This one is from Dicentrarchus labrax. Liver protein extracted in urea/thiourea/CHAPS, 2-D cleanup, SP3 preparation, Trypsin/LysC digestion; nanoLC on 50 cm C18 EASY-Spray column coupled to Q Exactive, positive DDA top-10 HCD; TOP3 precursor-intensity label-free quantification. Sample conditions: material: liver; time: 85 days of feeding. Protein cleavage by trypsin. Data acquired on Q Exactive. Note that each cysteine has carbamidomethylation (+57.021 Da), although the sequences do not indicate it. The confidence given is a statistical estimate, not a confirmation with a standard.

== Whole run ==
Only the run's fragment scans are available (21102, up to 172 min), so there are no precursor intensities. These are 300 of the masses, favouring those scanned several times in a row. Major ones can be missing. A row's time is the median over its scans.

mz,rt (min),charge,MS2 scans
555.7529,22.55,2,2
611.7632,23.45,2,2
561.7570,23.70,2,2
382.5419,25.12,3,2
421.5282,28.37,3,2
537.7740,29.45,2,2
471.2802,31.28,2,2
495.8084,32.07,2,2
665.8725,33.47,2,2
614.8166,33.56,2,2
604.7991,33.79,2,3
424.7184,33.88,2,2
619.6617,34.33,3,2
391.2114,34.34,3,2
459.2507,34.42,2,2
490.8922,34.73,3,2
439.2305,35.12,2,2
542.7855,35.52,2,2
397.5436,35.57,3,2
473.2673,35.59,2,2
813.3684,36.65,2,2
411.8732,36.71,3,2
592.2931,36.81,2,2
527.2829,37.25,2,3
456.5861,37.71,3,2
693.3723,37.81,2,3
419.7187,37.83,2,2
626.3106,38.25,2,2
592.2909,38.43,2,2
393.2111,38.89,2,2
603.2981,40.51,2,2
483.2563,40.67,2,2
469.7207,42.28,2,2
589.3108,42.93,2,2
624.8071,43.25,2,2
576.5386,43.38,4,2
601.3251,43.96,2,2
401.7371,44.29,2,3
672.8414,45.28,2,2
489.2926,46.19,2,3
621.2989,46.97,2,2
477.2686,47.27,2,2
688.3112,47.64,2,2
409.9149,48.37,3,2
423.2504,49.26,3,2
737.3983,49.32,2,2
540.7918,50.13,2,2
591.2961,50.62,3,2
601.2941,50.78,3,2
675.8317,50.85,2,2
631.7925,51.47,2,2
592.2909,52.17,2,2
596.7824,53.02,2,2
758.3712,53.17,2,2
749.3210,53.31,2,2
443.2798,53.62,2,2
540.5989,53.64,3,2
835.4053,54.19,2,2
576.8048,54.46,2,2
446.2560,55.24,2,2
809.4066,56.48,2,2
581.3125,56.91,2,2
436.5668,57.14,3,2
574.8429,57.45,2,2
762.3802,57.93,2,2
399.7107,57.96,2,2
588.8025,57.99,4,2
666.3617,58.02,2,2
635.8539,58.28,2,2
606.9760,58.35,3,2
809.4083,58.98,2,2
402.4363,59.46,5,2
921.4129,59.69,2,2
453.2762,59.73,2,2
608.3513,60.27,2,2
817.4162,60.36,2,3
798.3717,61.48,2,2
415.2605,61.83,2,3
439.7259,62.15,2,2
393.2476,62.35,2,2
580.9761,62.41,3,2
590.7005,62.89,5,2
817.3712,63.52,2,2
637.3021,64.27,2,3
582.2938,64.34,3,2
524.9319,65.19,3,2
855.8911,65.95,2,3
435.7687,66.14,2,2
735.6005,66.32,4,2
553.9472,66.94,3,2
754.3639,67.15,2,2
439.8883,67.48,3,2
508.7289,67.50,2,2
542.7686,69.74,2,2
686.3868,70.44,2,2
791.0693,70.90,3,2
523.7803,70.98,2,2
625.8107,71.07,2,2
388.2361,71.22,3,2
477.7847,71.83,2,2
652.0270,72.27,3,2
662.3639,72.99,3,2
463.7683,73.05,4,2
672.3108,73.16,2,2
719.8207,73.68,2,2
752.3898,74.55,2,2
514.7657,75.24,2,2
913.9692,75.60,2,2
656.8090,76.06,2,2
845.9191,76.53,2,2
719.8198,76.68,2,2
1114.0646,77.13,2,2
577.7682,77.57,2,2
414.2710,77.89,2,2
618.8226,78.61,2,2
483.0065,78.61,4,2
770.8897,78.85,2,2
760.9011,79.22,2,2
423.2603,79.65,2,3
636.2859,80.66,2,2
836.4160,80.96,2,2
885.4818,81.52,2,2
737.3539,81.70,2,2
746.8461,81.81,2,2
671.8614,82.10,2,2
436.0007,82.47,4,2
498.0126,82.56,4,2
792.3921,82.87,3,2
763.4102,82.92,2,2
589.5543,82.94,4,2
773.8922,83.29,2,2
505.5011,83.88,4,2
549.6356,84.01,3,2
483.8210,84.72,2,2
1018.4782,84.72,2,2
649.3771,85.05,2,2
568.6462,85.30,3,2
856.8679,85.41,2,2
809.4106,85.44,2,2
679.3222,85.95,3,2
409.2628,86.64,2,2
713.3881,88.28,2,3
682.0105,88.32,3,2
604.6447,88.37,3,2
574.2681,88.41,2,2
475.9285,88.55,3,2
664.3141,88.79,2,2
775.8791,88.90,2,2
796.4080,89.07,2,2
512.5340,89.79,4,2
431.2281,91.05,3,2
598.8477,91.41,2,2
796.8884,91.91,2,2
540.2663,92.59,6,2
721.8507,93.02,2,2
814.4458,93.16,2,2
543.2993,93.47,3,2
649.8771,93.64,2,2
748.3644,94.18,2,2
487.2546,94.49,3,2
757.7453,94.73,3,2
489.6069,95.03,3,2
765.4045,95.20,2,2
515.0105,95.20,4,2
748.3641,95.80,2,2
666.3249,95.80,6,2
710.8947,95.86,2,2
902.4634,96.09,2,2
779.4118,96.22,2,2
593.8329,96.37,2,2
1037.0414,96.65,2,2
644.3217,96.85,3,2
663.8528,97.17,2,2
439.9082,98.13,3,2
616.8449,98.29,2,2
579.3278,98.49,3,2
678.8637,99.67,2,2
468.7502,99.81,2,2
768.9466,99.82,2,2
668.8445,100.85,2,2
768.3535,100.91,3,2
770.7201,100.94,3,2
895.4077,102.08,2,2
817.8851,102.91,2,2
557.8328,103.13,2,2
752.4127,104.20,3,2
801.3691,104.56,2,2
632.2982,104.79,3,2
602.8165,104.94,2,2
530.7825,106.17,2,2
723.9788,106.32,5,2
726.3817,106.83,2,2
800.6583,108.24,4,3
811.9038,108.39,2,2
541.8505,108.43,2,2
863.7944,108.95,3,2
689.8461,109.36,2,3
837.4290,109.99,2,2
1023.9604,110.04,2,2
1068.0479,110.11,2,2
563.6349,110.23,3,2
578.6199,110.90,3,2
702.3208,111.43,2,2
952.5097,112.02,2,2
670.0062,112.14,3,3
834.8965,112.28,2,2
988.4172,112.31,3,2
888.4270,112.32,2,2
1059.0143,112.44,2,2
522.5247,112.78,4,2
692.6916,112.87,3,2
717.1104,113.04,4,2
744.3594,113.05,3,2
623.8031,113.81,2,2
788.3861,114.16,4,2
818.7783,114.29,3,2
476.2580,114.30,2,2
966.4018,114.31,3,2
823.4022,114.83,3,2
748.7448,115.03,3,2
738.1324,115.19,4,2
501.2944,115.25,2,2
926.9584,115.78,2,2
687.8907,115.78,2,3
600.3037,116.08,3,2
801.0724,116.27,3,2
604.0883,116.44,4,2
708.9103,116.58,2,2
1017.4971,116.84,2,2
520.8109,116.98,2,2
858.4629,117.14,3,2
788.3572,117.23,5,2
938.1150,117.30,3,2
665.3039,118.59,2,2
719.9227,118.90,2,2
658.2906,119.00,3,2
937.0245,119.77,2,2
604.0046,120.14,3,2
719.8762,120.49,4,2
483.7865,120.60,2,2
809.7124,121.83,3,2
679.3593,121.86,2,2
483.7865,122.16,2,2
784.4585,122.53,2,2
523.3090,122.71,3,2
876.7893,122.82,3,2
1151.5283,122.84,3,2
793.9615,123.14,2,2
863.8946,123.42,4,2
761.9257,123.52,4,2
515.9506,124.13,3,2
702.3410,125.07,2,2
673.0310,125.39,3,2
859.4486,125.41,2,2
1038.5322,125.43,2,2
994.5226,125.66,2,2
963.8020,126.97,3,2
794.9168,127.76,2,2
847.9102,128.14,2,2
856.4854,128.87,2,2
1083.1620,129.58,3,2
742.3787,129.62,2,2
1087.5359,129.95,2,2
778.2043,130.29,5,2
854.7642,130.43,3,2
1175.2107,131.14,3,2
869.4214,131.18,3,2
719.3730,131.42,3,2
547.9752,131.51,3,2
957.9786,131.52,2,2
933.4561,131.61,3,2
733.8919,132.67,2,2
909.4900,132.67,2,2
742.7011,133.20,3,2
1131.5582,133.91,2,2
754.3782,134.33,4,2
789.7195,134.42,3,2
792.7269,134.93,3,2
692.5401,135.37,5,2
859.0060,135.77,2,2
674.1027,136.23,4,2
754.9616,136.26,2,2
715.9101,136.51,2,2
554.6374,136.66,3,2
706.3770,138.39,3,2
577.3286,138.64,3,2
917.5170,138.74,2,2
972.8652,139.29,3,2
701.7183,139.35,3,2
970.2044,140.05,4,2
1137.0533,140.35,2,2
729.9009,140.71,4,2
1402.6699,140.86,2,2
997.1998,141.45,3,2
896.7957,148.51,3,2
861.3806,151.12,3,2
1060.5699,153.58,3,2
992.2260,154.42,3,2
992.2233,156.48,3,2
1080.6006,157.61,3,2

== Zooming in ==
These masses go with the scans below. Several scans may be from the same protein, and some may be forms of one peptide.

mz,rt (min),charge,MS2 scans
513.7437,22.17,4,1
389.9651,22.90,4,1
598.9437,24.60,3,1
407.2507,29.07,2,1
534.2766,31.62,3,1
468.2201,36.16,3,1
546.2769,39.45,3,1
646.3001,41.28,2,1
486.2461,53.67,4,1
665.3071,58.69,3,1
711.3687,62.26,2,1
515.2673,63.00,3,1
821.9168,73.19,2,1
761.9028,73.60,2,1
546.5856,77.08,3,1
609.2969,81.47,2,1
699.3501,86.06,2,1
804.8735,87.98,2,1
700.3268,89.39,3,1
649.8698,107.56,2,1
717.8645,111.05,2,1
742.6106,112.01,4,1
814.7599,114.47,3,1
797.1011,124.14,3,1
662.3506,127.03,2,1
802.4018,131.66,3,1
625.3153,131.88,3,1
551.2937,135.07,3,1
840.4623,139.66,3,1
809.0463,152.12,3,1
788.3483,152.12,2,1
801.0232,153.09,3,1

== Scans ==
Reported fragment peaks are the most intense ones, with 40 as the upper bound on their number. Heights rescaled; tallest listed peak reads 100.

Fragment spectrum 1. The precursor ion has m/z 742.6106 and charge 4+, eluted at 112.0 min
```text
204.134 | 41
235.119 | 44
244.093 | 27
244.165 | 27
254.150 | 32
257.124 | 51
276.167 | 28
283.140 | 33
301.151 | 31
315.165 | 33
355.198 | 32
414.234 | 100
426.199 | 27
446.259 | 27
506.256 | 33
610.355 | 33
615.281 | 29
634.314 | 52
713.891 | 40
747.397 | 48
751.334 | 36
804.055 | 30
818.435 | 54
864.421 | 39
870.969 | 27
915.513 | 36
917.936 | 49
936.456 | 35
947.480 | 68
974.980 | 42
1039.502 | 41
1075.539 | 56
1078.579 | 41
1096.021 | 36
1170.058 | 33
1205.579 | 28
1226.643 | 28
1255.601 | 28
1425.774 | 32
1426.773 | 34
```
Matched peaks:
y15²⁺	917.936
y18²⁺	1096.021
y21²⁺	1255.601
b3	257.124
Peptide call: GQATVTAFNELSNHLLQEYSTDDTRR selected as M+1 [toss-up, 60%]

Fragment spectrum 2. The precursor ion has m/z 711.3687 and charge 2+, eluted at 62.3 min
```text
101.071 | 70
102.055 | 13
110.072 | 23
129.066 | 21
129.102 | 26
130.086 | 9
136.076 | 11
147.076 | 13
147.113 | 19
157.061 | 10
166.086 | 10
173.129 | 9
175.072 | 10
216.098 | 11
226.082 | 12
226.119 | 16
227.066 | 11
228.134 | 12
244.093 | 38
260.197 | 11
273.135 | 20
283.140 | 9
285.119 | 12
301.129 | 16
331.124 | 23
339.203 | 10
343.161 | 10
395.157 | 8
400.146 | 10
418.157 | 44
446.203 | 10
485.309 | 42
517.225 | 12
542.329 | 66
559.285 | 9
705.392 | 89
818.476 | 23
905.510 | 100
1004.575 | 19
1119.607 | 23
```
Matched peaks:
y1	147.113
y2	260.197
y4	485.309
y5	542.329
y6	705.392
y7	818.476
y8	905.510
y9	1004.575
y10	1119.607
b2	175.072
b4	418.157
b5	517.225
y1-H2O	129.102
y1-NH3	130.086
b2-H2O	157.061
b3-H2O	285.119
b4-H2O	400.146
a2	147.076
SQ internal	216.098
PQ internal	226.119
QD internal	244.093
GPQ internal	283.140
SQD internal	331.124
PQL internal	339.203
QDV internal	343.161
YGPQ internal	446.203
imm Q	101.071
imm Y	136.076
Peptide call: SSQDVSIYGPQLK [near certain, 99%]

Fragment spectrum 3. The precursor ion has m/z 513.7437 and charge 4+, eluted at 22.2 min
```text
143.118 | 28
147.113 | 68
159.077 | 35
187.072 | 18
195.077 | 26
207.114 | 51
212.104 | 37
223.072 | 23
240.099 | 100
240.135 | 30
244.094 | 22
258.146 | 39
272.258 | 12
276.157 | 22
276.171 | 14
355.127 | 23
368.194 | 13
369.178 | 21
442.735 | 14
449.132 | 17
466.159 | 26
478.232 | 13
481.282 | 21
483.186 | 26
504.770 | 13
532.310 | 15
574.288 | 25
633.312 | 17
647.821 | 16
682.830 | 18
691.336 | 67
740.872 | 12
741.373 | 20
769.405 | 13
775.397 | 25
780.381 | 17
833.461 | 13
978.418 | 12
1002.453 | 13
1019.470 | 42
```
Matched peaks:
y1	147.113
y2	276.157
y4	532.310
y6	775.397
y8	1019.470
y9²⁺	574.288
y10²⁺	647.821
y11²⁺	691.336
y12²⁺	740.872
y2-H2O	258.146
y8-NH3	1002.453
y11-NH3²⁺	682.830
b2-H2O	240.099
b4-H2O	483.186
DA-CO internal	159.077
DA internal	187.072
QD internal	244.094
FK internal	276.171
SFKD internal	478.232
y12²⁺ M+1	741.373
Peptide call: EQQDAVSFKDENEQKEK [near certain, 99%]

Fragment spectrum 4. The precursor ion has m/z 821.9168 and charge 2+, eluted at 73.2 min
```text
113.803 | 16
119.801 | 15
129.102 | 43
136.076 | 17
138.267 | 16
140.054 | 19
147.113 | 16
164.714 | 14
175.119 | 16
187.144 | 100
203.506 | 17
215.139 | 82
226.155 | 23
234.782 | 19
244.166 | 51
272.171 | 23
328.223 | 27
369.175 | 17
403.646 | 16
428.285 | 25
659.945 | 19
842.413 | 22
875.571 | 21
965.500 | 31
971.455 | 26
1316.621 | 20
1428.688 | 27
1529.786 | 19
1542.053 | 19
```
Matched peaks:
y1	147.113
y2	244.166
y7	842.413
y8	971.455
y12	1428.688
b2	215.139
b3	328.223
y1-H2O	129.102
y2-H2O	226.155
a2	187.144
Peptide call: TIIACIEGHQFEPK [very likely, 90%]

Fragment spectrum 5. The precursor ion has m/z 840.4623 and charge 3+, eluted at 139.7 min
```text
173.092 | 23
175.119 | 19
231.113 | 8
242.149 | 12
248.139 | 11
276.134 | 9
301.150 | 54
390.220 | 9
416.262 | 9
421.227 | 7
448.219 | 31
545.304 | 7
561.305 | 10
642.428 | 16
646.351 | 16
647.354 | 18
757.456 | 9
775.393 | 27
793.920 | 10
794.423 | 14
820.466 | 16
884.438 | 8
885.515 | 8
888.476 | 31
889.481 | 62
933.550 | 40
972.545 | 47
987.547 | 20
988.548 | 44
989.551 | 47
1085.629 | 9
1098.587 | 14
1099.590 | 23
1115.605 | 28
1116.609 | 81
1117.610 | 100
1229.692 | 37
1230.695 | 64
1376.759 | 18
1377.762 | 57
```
Matched peaks:
y1	175.119
y5	642.428
y6	757.456
y7	885.515
y8	972.545
y9	1085.629
y13²⁺	793.920
b2	242.149
b8	820.466
b9	933.550
y13²⁺ M+1	794.423
Peptide call: LQLGTHGLLPPCFISQDIQLLR [very likely, 90%]

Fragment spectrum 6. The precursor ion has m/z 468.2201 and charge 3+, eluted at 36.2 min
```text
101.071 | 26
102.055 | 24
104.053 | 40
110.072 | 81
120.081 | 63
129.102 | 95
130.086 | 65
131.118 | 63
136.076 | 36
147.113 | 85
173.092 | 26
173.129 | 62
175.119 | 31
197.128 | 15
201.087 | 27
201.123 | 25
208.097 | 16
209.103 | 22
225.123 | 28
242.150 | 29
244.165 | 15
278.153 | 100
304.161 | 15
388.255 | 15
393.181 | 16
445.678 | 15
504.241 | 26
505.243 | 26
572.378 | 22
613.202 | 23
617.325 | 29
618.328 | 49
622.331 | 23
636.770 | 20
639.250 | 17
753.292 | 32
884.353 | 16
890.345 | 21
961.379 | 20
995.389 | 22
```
Matched peaks:
y1	147.113
y2	278.153
y3	393.181
y5	639.250
y6	753.292
y7	890.345
y7²⁺	445.678
y8	961.379
b2	242.150
y1-H2O	129.102
y1-NH3	130.086
y11-NH3²⁺	636.770
b2-NH3	225.123
SL-CO internal	173.129
SL internal	201.123
AH internal	209.103
imm Q	101.071
imm M	104.053
imm H	110.072
Peptide call: LQSLAHNMDDMK [near certain, 99%]

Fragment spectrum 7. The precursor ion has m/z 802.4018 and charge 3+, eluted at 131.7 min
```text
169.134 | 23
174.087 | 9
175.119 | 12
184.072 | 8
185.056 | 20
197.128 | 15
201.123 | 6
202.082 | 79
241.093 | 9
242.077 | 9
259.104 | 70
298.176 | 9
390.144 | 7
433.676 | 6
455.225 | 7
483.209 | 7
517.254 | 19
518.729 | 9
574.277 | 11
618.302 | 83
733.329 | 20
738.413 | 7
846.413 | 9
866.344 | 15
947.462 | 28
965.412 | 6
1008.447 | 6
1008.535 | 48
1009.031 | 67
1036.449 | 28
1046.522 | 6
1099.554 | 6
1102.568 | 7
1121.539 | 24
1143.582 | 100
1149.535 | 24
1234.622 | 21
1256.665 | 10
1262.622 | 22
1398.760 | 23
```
Matched peaks: -
Peptide call: not identified

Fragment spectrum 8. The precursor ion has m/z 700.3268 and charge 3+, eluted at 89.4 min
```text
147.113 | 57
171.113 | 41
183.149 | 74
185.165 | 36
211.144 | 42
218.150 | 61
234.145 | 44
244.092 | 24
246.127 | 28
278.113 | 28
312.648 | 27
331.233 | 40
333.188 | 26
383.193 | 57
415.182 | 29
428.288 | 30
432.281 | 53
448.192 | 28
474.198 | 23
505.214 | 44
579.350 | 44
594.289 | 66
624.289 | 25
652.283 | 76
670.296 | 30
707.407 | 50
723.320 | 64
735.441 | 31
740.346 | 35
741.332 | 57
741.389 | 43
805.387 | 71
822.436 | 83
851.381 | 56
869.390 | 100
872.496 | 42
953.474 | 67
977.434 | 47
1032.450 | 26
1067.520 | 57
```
Matched peaks:
y1	147.113
y2	218.150
y3	331.233
y4	432.281
y5	579.350
y6	707.407
y7	822.436
y8	953.474
y9	1067.520
b7	670.296
b8	741.332
b9	869.390
b10	1032.450
b5-H2O	448.192
b6-H2O	505.214
b7-H2O	652.283
b8-H2O	723.320
b9-H2O	851.381
DQ internal	244.092
YN internal	278.113
Peptide call: EGAAHGFAQYNMDQFTLAK [near certain, 99%]

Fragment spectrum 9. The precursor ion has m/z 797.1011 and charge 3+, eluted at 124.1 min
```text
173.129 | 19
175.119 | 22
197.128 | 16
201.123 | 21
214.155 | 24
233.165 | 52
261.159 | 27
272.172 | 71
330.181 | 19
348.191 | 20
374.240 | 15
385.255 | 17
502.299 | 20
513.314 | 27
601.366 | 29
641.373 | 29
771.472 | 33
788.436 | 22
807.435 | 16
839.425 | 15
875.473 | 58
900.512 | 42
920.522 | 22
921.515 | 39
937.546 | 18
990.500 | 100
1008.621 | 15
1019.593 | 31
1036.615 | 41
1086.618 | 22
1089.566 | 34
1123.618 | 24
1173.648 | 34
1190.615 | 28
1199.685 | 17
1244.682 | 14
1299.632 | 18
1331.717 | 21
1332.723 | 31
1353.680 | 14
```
Matched peaks:
y1	175.119
y2	272.172
y3	385.255
y4	513.314
y5	641.373
y6	788.436
y7	875.473
y8	990.500
y9	1089.566
y10	1190.615
y11	1353.680
b8	937.546
b9	1036.615
b10	1199.685
y14-NH3²⁺	839.425
b7-NH3	807.435
b8-NH3	920.522
b9-NH3	1019.593
a2	214.155
a9	1008.621
IS-CO internal	173.129
IS internal	201.123
Peptide call: QISLRPELVYTVDSFQQLPR [near certain, 99%]

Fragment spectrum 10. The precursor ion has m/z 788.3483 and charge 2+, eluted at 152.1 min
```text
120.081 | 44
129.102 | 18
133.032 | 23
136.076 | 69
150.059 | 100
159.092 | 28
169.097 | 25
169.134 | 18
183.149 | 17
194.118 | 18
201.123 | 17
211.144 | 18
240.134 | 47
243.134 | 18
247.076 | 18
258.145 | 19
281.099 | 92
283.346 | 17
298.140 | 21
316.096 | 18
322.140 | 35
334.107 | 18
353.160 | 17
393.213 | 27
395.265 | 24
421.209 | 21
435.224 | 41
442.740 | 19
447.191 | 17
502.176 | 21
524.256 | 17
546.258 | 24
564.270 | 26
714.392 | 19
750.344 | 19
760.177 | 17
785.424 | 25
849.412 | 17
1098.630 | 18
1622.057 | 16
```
Matched peaks:
y1	150.059
y2	281.099
b3	258.145
b4	421.209
b7	849.412
b2-H2O	169.097
b3-H2O	240.134
a4	393.213
MDS-H2O internal	316.096
SAY internal	322.140
MDS internal	334.107
SAYI internal	435.224
MDSI internal	447.191
imm Y	136.076
imm W	159.092
Peptide call: VSAYIEWMDSIMM [very likely, 90%]

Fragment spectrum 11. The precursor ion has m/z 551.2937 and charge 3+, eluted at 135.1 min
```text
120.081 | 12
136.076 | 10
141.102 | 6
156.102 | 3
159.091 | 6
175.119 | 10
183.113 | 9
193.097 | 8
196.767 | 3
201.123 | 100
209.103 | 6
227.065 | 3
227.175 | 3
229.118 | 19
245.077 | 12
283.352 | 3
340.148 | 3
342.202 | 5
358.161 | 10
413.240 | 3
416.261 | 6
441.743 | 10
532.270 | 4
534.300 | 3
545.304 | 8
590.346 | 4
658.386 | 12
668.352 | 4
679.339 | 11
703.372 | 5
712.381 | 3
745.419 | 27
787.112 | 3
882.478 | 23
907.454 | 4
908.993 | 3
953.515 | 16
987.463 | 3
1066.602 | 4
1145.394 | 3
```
Matched peaks:
y1	175.119
y3	416.261
y4	545.304
y5	658.386
y6	745.419
y7	882.478
y7²⁺	441.743
y8	953.515
y9	1066.602
y10²⁺	590.346
y12²⁺	712.381
b2	229.118
b3	358.161
b8	907.454
y12-H2O²⁺	703.372
b3-H2O	340.148
a2	201.123
AH internal	209.103
ED-H2O internal	227.065
LL internal	227.175
ED internal	245.077
DLL internal	342.202
DLLA internal	413.240
Peptide call: DLEDLLAHSIELQR [near certain, 99%]

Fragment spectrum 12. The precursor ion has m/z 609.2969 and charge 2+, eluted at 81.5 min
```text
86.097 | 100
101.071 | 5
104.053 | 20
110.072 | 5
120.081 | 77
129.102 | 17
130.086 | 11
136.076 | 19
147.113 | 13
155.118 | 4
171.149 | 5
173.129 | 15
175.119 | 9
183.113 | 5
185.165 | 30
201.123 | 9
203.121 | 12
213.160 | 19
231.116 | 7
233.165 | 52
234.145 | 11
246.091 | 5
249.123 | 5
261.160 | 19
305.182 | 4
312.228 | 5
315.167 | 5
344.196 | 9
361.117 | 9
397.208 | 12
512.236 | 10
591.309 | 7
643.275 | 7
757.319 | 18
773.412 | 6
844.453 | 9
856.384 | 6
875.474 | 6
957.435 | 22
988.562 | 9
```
Matched peaks:
y1	147.113
y2	234.145
y3	397.208
y4	512.236
y5	643.275
y6	757.319
y7	856.384
y8	957.435
b2	261.160
y1-H2O	129.102
y1-NH3	130.086
b3-H2O	344.196
a2	233.165
TV-CO internal	173.129
TV-H2O internal	183.113
TV internal	201.123
NM internal	246.091
FT internal	249.123
TVN internal	315.167
NMD internal	361.117
imm L/I	86.097
imm M	104.053
imm F	120.081
imm Y	136.076
Peptide call: LFTVNMDYSK [near certain, 99%]

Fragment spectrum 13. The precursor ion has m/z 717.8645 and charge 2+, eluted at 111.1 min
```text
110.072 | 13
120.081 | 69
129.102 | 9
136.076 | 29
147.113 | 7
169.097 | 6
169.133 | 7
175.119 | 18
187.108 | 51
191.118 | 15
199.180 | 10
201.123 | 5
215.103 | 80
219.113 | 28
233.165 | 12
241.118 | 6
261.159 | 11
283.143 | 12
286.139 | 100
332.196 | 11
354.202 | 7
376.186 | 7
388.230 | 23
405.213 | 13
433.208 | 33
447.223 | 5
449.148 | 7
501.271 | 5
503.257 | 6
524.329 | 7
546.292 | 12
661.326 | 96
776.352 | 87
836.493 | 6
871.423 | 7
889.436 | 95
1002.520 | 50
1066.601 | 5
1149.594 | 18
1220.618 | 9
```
Matched peaks:
y1	175.119
y3	388.230
y4	503.257
y6	661.326
y7	776.352
y8	889.436
y9	1002.520
y10	1149.594
y11	1220.618
b2	215.103
b3	286.139
b4	433.208
b5	546.292
y8-H2O	871.423
a2	187.108
a4	405.213
AF-CO internal	191.118
AF internal	219.113
FL-CO internal	233.165
FL internal	261.159
AFL internal	332.196
imm F	120.081
Peptide call: DVAFLIDGTDNVR [near certain, 99%]

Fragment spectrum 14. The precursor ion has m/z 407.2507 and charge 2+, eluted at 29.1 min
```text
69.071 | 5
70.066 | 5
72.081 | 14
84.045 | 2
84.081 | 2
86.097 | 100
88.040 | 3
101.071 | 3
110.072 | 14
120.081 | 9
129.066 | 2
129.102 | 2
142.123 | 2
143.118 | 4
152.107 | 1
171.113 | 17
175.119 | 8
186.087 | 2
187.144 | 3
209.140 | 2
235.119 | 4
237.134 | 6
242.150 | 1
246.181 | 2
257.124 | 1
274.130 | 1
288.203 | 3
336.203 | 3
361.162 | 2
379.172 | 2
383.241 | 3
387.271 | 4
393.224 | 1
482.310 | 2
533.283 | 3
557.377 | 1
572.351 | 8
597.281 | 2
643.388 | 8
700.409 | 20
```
Matched peaks:
y1	175.119
y2	288.203
y3	387.271
y5	572.351
y6	643.388
y7	700.409
b2	171.113
b3	242.150
a2	143.118
GA internal	129.066
GQ internal	186.087
AGQ internal	257.124
imm V	72.081
imm Q-NH3	84.045
imm L/I	86.097
imm Q	101.071
Peptide call: IGAGQVIR [near certain, 99%]

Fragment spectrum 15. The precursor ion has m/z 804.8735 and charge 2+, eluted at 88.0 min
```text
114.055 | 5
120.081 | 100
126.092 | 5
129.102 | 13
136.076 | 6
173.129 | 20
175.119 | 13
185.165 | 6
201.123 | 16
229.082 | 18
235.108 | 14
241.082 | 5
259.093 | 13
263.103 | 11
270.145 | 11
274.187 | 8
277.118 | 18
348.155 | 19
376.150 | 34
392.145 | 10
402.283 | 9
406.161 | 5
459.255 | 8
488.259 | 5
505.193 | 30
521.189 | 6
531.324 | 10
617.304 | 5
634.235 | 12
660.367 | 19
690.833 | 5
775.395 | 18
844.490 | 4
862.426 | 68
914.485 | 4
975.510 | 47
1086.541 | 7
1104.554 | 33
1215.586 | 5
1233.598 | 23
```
Matched peaks:
y1	175.119
y2	274.187
y3	402.283
y4	531.324
y5	660.367
y6	775.395
y7	862.426
y8	975.510
y8²⁺	488.259
y9	1104.554
y10	1233.598
y10²⁺	617.304
y11²⁺	690.833
b1	114.055
b2	229.082
b3	376.150
b4	505.193
b5	634.235
y9-H2O	1086.541
y10-H2O	1215.586
a3	348.155
LS-CO internal	173.129
LS internal	201.123
DF-CO internal	235.108
EE-H2O internal	241.082
EE internal	259.093
DF internal	263.103
FE internal	277.118
DFE internal	392.145
FEE internal	406.161
DFEE internal	521.189
imm F	120.081
Peptide call: [Acetyl]-ADFEELSDEEKVR [near certain, 99%]

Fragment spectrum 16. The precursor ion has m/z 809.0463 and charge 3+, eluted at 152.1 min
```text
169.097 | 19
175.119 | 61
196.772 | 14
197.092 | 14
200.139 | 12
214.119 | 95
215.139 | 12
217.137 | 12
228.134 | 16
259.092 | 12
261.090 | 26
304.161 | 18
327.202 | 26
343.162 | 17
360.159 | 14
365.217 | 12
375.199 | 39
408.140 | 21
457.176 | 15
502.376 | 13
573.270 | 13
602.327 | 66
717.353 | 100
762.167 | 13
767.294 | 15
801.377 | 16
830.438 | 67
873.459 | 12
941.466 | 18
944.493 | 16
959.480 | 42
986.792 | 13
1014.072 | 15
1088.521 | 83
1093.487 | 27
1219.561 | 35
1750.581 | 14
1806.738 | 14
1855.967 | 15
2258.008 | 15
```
Matched peaks:
y1	175.119
y2	304.161
y3	375.199
y5	602.327
y6	717.353
y7	830.438
y8	959.480
y9	1088.521
y10	1219.561
b2	214.119
b3	327.202
b5	573.270
b7	801.377
b9	1093.487
y8-H2O	941.466
b2-NH3	197.092
NI-CO internal	200.139
NI internal	228.134
EE internal	259.092
ME internal	261.090
LDN internal	343.162
IMD internal	360.159
DYE internal	408.140
Peptide call: VNIMDLDYELMEELDNIAER [near certain, 99%]

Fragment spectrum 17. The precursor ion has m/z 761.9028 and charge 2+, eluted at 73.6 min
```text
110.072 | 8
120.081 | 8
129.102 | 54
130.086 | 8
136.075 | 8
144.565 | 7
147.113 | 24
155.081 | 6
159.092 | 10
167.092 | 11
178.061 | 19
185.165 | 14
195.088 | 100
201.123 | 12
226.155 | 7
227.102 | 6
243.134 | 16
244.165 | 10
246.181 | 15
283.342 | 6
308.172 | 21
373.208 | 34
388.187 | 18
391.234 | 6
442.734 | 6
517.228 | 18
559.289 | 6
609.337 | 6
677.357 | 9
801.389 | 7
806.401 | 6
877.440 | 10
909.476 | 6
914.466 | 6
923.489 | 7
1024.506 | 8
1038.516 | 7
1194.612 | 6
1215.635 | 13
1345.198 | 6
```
Matched peaks:
y1	147.113
y3	373.208
y4	559.289
y6	801.389
y7	914.466
y10	1215.635
b2	195.088
b3	308.172
b6	609.337
y1-H2O	129.102
y1-NH3	130.086
a2	167.092
IS internal	201.123
PE internal	227.102
imm H	110.072
imm W	159.092
Peptide call: GHISTLLQNWPEK [near certain, 98%]

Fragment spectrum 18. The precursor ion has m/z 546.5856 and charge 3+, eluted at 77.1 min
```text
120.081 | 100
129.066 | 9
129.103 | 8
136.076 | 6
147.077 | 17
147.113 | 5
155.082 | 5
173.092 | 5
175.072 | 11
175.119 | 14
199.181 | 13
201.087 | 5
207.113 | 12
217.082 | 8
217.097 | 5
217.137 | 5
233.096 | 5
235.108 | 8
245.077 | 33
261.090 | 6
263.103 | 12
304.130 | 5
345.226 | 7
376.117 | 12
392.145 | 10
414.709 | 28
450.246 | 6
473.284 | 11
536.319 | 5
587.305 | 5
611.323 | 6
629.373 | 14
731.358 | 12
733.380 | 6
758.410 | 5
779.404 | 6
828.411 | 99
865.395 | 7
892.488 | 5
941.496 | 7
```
Matched peaks:
y1	175.119
y3	450.246
y4	587.305
y6	731.358
y7	828.411
y7²⁺	414.709
y8	941.496
b2	175.072
b3-H2O	304.130
a2	147.077
PG internal	155.082
SF-CO internal	207.113
DE-CO internal	217.082
SF-H2O internal	217.097
EM-CO internal	233.096
SF internal	235.108
DE internal	245.077
EM internal	261.090
FD internal	263.103
DEM internal	376.117
FDE internal	392.145
imm F	120.081
Peptide call: SSFDEMLPGSHFQR [near certain, 99%]

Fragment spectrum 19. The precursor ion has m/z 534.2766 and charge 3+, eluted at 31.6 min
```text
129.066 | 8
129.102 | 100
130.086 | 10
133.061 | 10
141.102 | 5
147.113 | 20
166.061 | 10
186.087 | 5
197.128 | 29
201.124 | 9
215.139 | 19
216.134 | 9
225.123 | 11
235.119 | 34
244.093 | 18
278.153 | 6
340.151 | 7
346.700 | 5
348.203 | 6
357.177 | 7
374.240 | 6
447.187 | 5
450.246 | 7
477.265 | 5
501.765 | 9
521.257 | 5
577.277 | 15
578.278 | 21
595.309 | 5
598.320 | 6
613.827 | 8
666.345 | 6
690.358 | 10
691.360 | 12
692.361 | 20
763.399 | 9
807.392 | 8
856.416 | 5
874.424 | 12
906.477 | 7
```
Matched peaks:
y1	147.113
y3	374.240
y7	874.424
y8²⁺	501.765
y1-H2O	129.102
y1-NH3	130.086
y7-H2O	856.416
y10-NH3²⁺	613.827
b2-H2O	225.123
b3-H2O	340.151
a2	215.139
LDQ internal	357.177
Peptide call: ELDQIKEQNENLK [very likely, 90%]

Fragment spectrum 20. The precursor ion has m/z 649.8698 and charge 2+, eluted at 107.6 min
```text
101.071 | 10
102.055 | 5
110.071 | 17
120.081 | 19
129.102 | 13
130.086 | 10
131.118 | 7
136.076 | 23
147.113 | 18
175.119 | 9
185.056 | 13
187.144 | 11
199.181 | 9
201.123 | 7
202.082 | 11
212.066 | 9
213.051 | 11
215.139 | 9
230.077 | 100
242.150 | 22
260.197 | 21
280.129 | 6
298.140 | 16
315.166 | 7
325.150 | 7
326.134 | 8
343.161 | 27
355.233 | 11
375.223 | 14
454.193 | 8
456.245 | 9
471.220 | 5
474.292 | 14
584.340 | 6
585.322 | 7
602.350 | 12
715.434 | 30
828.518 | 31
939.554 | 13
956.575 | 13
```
Matched peaks:
y1	147.113
y2	260.197
y3	375.223
y4	474.292
y5	602.350
y6	715.434
y7	828.518
y8	956.575
b2	230.077
b3	343.161
b4	471.220
y1-H2O	129.102
y1-NH3	130.086
y5-H2O	584.340
y5-NH3	585.322
y8-NH3	939.554
b2-H2O	212.066
b2-NH3	213.051
b3-H2O	325.150
b3-NH3	326.134
b4-NH3	454.193
a2	202.082
a3	315.166
IQ internal	242.150
IQL internal	355.233
LQVD internal	456.245
imm Q	101.071
Peptide call: DNIQLLQVDLK [near certain, 99%]

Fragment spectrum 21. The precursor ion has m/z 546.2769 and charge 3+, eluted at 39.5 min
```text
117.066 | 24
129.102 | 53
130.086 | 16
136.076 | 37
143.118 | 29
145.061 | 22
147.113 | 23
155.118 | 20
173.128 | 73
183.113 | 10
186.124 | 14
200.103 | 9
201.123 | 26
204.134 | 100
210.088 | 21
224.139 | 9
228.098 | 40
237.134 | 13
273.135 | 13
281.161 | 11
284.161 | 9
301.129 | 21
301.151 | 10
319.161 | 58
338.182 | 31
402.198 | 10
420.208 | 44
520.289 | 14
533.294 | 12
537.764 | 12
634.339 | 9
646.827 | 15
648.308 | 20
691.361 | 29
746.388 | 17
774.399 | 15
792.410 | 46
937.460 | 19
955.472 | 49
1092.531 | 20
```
Matched peaks:
y1	147.113
y2	204.134
y3	319.161
y4	420.208
y5	533.294
y6	634.339
y7	691.361
y8	792.410
y9	955.472
y10	1092.531
y12²⁺	646.827
b2	145.061
y1-H2O	129.102
y1-NH3	130.086
y2-H2O	186.124
y3-H2O	301.151
y4-H2O	402.198
y8-H2O	774.399
y9-H2O	937.460
y10-H2O²⁺	537.764
b3-H2O	228.098
a2	117.066
TV-CO internal	173.128
TV-H2O internal	183.113
TV internal	201.123
VH internal	237.134
HY-CO internal	273.135
HY internal	301.129
TVH internal	338.182
imm Y	136.076
Peptide call: GSTVTVHYTGTLTN[Deamidated]GK [near certain, 99%]

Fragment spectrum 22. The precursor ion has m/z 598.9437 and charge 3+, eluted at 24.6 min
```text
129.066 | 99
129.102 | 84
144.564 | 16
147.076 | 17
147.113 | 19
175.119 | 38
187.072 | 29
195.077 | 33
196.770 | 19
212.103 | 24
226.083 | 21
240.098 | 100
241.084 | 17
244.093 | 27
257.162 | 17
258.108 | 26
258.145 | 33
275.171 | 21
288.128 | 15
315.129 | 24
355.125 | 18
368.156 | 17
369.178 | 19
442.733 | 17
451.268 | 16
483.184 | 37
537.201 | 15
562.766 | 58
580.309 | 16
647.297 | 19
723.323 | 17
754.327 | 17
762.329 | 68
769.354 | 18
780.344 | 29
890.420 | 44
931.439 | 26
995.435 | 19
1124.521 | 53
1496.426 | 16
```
Compared with scan 3, the neutral mass is about 257.14 Da lighter. Recurring here: that scan's y1. Shifted by that mass, divided by the ion's charge: that scan's y4 to 275.171 (y2 here), y8 to 762.329 (y6 here), y11²⁺ to 562.766 (y9²⁺ here).
Matched peaks:
y1	147.113
y2	275.171
y5	647.297
y6	762.329
y7	890.420
y9	1124.521
y9²⁺	562.766
y13²⁺	769.354
b2	258.108
y1-H2O	129.102
y2-H2O	257.162
y2-NH3	258.145
b2-H2O	240.098
b2-NH3	241.084
b3-H2O	368.156
b4-H2O	483.184
DA internal	187.072
QD internal	244.093
QDA internal	315.129
Peptide call: EQQDAVSFKDENEQK [near certain, 99%]

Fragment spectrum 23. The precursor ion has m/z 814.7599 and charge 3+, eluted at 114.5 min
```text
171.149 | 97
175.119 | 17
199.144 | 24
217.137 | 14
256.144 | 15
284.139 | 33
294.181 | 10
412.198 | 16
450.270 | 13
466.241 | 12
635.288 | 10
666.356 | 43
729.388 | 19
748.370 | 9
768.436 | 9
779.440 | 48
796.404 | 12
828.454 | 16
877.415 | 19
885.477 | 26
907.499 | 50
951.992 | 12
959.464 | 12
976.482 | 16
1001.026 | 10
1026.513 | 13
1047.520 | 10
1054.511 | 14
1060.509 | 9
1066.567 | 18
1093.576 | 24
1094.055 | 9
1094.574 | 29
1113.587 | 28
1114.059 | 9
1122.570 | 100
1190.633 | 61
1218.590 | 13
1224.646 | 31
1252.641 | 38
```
Matched peaks:
y1	175.119
y3	466.241
y5	666.356
y6	779.440
y7	907.499
y8	1093.576
y9	1190.633
y16²⁺	1001.026
y18²⁺	1094.055
y19²⁺	1122.570
b2	199.144
b8	768.436
b11	1066.567
b12	1252.641
y19-NH3²⁺	1114.059
a2	171.149
a12	1224.646
WP-CO internal	256.144
WP internal	284.139
PWQ internal	412.198
y8 M+1	1094.574
Peptide call: VVGGEVARPNSWPWQISLQYR [near certain, 99%]

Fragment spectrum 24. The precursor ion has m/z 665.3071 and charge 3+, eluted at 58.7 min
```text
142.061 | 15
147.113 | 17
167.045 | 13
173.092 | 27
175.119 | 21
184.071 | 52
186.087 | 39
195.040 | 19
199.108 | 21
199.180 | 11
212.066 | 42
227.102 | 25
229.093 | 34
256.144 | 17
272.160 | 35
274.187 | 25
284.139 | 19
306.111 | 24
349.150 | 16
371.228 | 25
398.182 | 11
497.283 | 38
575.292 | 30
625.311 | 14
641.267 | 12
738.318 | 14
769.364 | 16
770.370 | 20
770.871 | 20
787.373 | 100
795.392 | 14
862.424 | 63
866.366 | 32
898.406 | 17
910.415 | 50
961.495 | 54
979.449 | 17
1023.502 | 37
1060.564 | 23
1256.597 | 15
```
Matched peaks:
y1	147.113
y4	575.292
y6	787.373
y10	1256.597
y12²⁺	770.370
b2	229.093
b6	738.318
y6-H2O	769.364
y7-NH3	898.406
b2-NH3	212.066
PWN internal	398.182
PWNNL internal	625.311
PDHQY internal	641.267
y12²⁺ M+1	770.871
Peptide call: NNPEPWNNLQPDHQYK [very likely, 90%]

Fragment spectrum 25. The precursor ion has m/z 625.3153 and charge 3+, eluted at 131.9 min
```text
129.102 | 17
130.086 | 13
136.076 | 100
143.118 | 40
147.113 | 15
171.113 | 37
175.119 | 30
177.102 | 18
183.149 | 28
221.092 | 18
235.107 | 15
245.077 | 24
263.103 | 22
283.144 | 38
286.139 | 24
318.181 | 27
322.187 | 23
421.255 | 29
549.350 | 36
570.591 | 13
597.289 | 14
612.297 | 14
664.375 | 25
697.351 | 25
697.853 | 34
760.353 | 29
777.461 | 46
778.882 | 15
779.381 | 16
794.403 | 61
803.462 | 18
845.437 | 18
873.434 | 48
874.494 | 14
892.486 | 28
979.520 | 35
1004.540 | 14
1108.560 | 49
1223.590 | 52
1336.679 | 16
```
Matched peaks:
y1	175.119
y2	322.187
y3	421.255
y4	549.350
y5	664.375
y6	777.461
y7	892.486
y8	979.520
y9	1108.560
y10	1223.590
y10²⁺	612.297
y11	1336.679
y12²⁺	697.351
y13²⁺	778.882
b2	171.113
b3	318.181
a2	143.118
YG internal	221.092
DE internal	245.077
GLD internal	286.139
imm Y	136.076
y12²⁺ M+1	697.853
y13²⁺ M+1	779.381
Peptide call: LGFYGLDESDLDKVFR [near certain, 99%]

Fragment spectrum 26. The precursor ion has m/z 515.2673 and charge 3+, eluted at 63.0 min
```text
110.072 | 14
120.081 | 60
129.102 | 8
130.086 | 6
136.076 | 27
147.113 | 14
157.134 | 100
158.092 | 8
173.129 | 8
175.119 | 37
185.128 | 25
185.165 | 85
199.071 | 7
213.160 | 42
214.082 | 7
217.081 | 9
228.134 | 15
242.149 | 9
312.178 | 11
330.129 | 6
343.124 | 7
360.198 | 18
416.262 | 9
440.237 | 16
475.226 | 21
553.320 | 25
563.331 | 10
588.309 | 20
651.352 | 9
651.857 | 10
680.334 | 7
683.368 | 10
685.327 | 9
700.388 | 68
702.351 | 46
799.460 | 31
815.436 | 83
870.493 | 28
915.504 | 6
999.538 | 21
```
Matched peaks:
y1	175.119
y2	312.178
y3	440.237
y4	553.320
y5	700.388
y6	799.460
y7	870.493
y8	999.538
y12²⁺	680.334
b2	185.128
b3	242.149
y1-NH3	158.092
y5-NH3	683.368
a2	157.134
SE-H2O internal	199.071
SE internal	217.081
EEA internal	330.129
imm H	110.072
imm F	120.081
Peptide call: ALGSSEEAVFLQHR [near certain, 99%]
Likely co-fragmented peptide: LVLNIDNAR (2+, m/z 514.30): b2 213.160, y3 360.198, y4 475.226, y5 588.309, y6 702.351, y7 815.436

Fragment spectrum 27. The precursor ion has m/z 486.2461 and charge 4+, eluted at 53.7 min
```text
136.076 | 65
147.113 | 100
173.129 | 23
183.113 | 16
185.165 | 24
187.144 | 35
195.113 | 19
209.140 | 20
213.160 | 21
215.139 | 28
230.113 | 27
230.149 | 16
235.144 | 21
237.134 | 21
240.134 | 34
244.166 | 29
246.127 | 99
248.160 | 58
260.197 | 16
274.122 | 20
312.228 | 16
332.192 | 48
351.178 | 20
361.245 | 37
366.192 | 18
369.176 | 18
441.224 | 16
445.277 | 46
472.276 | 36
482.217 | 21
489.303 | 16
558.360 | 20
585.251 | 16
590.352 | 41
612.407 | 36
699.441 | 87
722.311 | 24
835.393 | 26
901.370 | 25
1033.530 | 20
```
Matched peaks:
y1	147.113
y2	248.160
y3	361.245
y4	489.303
y5	590.352
b2	240.134
b3	369.176
b5	585.251
b6	722.311
b7	835.393
y2-H2O	230.149
y4-NH3	472.276
Peptide call: [Gln->pyro-Glu]-QKETDHLKEEMTQITK [near certain, 99%]

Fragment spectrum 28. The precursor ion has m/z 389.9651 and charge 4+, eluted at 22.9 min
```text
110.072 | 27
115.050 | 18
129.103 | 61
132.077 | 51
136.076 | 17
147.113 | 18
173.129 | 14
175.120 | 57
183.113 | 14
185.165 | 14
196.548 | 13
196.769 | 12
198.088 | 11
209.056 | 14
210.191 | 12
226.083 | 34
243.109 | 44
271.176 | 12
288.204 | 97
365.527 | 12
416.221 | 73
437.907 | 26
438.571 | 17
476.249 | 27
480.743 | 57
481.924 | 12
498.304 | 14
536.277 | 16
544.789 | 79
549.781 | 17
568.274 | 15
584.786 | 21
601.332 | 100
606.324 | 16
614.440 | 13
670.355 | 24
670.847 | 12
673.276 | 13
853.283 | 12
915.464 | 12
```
Matched peaks:
y1	175.120
y2	288.204
y6²⁺	416.221
y7²⁺	480.743
y8²⁺	544.789
y9²⁺	601.332
y11³⁺	481.924
y2-NH3	271.176
y8-NH3²⁺	536.277
NQ internal	243.109
Peptide call: INQLKEEREELR [near certain, 99%]

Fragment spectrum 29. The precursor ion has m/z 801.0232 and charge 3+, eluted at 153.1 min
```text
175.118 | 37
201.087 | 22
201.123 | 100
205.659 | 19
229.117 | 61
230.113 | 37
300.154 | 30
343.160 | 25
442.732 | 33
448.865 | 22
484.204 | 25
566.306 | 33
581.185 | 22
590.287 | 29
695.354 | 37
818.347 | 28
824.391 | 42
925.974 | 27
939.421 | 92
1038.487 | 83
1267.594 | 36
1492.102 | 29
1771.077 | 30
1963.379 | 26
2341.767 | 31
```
Matched peaks:
y1	175.118
y4	566.306
y5	695.354
y6	824.391
y7	939.421
y8	1038.487
y10	1267.594
b2	229.117
b3	300.154
a2	201.123
AE internal	201.087
TQ internal	230.113
QVD internal	343.160
Peptide call: DLAEMQEWMTQVDEEFLMR [near certain, 99%]

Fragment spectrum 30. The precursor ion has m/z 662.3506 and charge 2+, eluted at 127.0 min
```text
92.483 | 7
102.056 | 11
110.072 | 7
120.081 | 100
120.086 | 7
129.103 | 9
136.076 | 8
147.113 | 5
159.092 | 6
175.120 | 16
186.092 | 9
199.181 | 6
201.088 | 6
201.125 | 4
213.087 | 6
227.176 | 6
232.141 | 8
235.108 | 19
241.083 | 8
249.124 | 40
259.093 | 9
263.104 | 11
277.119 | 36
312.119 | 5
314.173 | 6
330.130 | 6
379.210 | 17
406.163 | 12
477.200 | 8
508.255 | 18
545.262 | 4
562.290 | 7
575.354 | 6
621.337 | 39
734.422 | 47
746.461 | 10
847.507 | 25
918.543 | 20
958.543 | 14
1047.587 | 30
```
Matched peaks:
y1	175.120
y2	232.141
y3	379.210
y4	508.255
y5	621.337
y6	734.422
y7	847.507
y8	918.543
y9	1047.587
b2	277.119
b3	406.163
b4	477.200
a2	249.124
LL-CO internal	199.181
EA internal	201.088
LL internal	227.176
EE-H2O internal	241.083
EE internal	259.093
EEA-H2O internal	312.119
EAL internal	314.173
EEA internal	330.130
imm E	102.056
imm F	120.081
Peptide call: FEEALLLEFGR [near certain, 99%]

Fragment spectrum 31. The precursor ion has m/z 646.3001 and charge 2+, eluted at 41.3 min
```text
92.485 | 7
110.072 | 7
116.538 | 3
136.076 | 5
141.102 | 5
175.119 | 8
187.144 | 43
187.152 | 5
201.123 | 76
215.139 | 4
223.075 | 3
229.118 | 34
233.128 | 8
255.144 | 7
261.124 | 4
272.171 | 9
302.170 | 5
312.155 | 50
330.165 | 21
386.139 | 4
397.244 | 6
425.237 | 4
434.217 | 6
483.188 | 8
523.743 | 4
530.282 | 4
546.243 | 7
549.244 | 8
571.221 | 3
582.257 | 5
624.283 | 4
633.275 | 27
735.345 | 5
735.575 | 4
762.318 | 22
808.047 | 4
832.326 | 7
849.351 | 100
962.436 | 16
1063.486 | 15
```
Matched peaks:
y1	175.119
y2	272.171
y4	546.243
y5	633.275
y6	762.318
y7	849.351
y8	962.436
y9	1063.486
b2	229.118
b3	330.165
b5	530.282
y2-NH3	255.144
y7-NH3	832.326
b3-H2O	312.155
b4-H2O	425.237
a2	201.123
a3	302.170
IT-CO internal	187.144
IT internal	215.139
Peptide call: DITISESNCPR [near certain, 99%]

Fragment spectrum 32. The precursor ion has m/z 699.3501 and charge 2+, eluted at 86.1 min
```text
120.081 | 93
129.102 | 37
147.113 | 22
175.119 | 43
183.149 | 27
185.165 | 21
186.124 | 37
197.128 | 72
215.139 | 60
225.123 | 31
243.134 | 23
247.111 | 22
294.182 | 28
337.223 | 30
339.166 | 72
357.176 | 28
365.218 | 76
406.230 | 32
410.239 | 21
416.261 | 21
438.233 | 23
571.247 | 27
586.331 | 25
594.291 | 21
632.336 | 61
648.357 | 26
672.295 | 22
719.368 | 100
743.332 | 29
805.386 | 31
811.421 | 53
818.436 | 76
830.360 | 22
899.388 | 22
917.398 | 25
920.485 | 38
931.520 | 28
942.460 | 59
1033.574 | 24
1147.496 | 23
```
Matched peaks:
y1	147.113
y4	406.230
y6	648.357
y7	811.421
y8	942.460
b2	243.134
b3	357.176
y1-H2O	129.102
b2-H2O	225.123
b3-H2O	339.166
b4-H2O	438.233
a2	215.139
Peptide call: ELNVMYIETSAK [near certain, 99%]

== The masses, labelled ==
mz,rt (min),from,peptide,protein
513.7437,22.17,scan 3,EQQDAVSFKDENEQKEK,calcoco2
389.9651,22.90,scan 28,INQLKEEREELR,calcoco2
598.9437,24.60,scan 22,EQQDAVSFKDENEQK,calcoco2
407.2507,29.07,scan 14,IGAGQVIR,peptidylprolyl isomerase (A0A8P4G2E0)
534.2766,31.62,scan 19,ELDQIKEQNENLK,calcoco2
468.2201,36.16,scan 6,LQSLAHNMDDMK,calcoco2
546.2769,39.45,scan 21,GSTVTVHYTGTLTN[Deamidated]GK,peptidylprolyl isomerase (A0A8P4G2E0)
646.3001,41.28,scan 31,DITISESNCPR,Collagen type VI alpha 3 chain (A0A8C4H2E7)
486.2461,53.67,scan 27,[Gln->pyro-Glu]-QKETDHLKEEMTQITK,calcoco2
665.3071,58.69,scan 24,NNPEPWNNLQPDHQYK,Cytochrome c oxidase subunit NDUFA4 (A0A8C4F918)
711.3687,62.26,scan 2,SSQDVSIYGPQLK,Collagen type VI alpha 3 chain (A0A8C4H2E7)
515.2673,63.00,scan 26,ALGSSEEAVFLQHR,utrn
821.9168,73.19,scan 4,TIIACIEGHQFEPK,CAPZA1
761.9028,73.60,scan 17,GHISTLLQNWPEK,me1
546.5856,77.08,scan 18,SSFDEMLPGSHFQR,ogdha
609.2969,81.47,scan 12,LFTVNMDYSK,Cytochrome c oxidase subunit NDUFA4 (A0A8C4F918)
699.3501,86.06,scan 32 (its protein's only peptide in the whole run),ELNVMYIETSAK,rab41 (rests on one peptide)
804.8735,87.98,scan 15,[Acetyl]-ADFEELSDEEKVR,CAPZA1
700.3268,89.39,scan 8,EGAAHGFAQYNMDQFTLAK,CAPZA1
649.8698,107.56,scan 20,DNIQLLQVDLK,calcoco2
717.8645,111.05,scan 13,DVAFLIDGTDNVR,Collagen type VI alpha 3 chain (A0A8C4H2E7)
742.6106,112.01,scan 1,GQATVTAFNELSNHLLQEYSTDDTRR selected as M+1 (uncertain),"utrn, if the peptide is right"
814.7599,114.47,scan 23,VVGGEVARPNSWPWQISLQYR,pancreatic elastase (A0A8C4H7H0)
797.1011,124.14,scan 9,QISLRPELVYTVDSFQQLPR,Collagen type VI alpha 3 chain (A0A8C4H2E7)
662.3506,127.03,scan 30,FEEALLLEFGR,Collagen type VI alpha 3 chain (A0A8C4H2E7)
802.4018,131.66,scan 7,unknown,-
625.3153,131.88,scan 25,LGFYGLDESDLDKVFR,ogdha
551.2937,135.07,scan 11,DLEDLLAHSIELQR,utrn
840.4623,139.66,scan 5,LQLGTHGLLPPCFISQDIQLLR,me1
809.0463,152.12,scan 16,VNIMDLDYELMEELDNIAER,Collagen type VI alpha 3 chain (A0A8C4H2E7)
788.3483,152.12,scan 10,VSAYIEWMDSIMM,pancreatic elastase (A0A8C4H7H0)
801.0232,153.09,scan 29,DLAEMQEWMTQVDEEFLMR,utrn

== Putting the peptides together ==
- Scans 2, 9, 13, 16, 30 and 31: 6 peptides of Collagen type VI alpha 3 chain (A0A8C4H2E7). These scans cover residues 639-651, 1193-1212, 1363-1375, 1798-1808, 1818-1837 and 2241-2251 of its 2961 residues.
- Scans 3, 6, 19, 20, 22, 27 and 28: 7 peptides of SKICH domain-containing protein (calcoco2, A0A8C4NZ08). These scans cover residues 210-226, 234-246, 253-268, 310-321, 350-360 and 376-387 of its 636 residues.
- Scans 4, 8 and 15: 3 peptides of F-actin-capping protein subunit alpha (CAPZA1, E6ZF12). These scans cover residues 2-14, 47-65 and 152-165 of its 285 residues.
- Scans 5 and 17: 2 peptides of Malic enzyme (me1, A0A8C4ECX1). These scans cover residues 53-74 and 148-160 of its 588 residues.
- Scans 10 and 23: 2 peptides of pancreatic elastase (LOC127372260, A0A8C4H7H0). These scans cover residues 32-52 and 256-268 of its 268 residues.
- Scans 11, 26 and 29: 3 peptides of Utrophin (utrn, A0A8C4ESG3). These scans cover residues 1109-1127, 2262-2275 and 2646-2659 of its 3546 residues. Scan 1 may belong here too.
- Scans 12 and 24: 2 peptides of Cytochrome c oxidase subunit NDUFA4 (A0A8C4F918). These scans cover residues 62-87 of its 95 residues.
- Scans 14 and 21: 2 peptides of peptidylprolyl isomerase (LOC127365409, A0A8P4G2E0). These scans cover residues 20-35 and 50-57 of its 106 residues.
- Scans 18 and 25: 2 peptides of 2-oxoglutarate dehydrogenase complex component E1 (ogdha, A0A8C4HMG1). These scans cover residues 178-193 and 875-888 of its 1028 residues.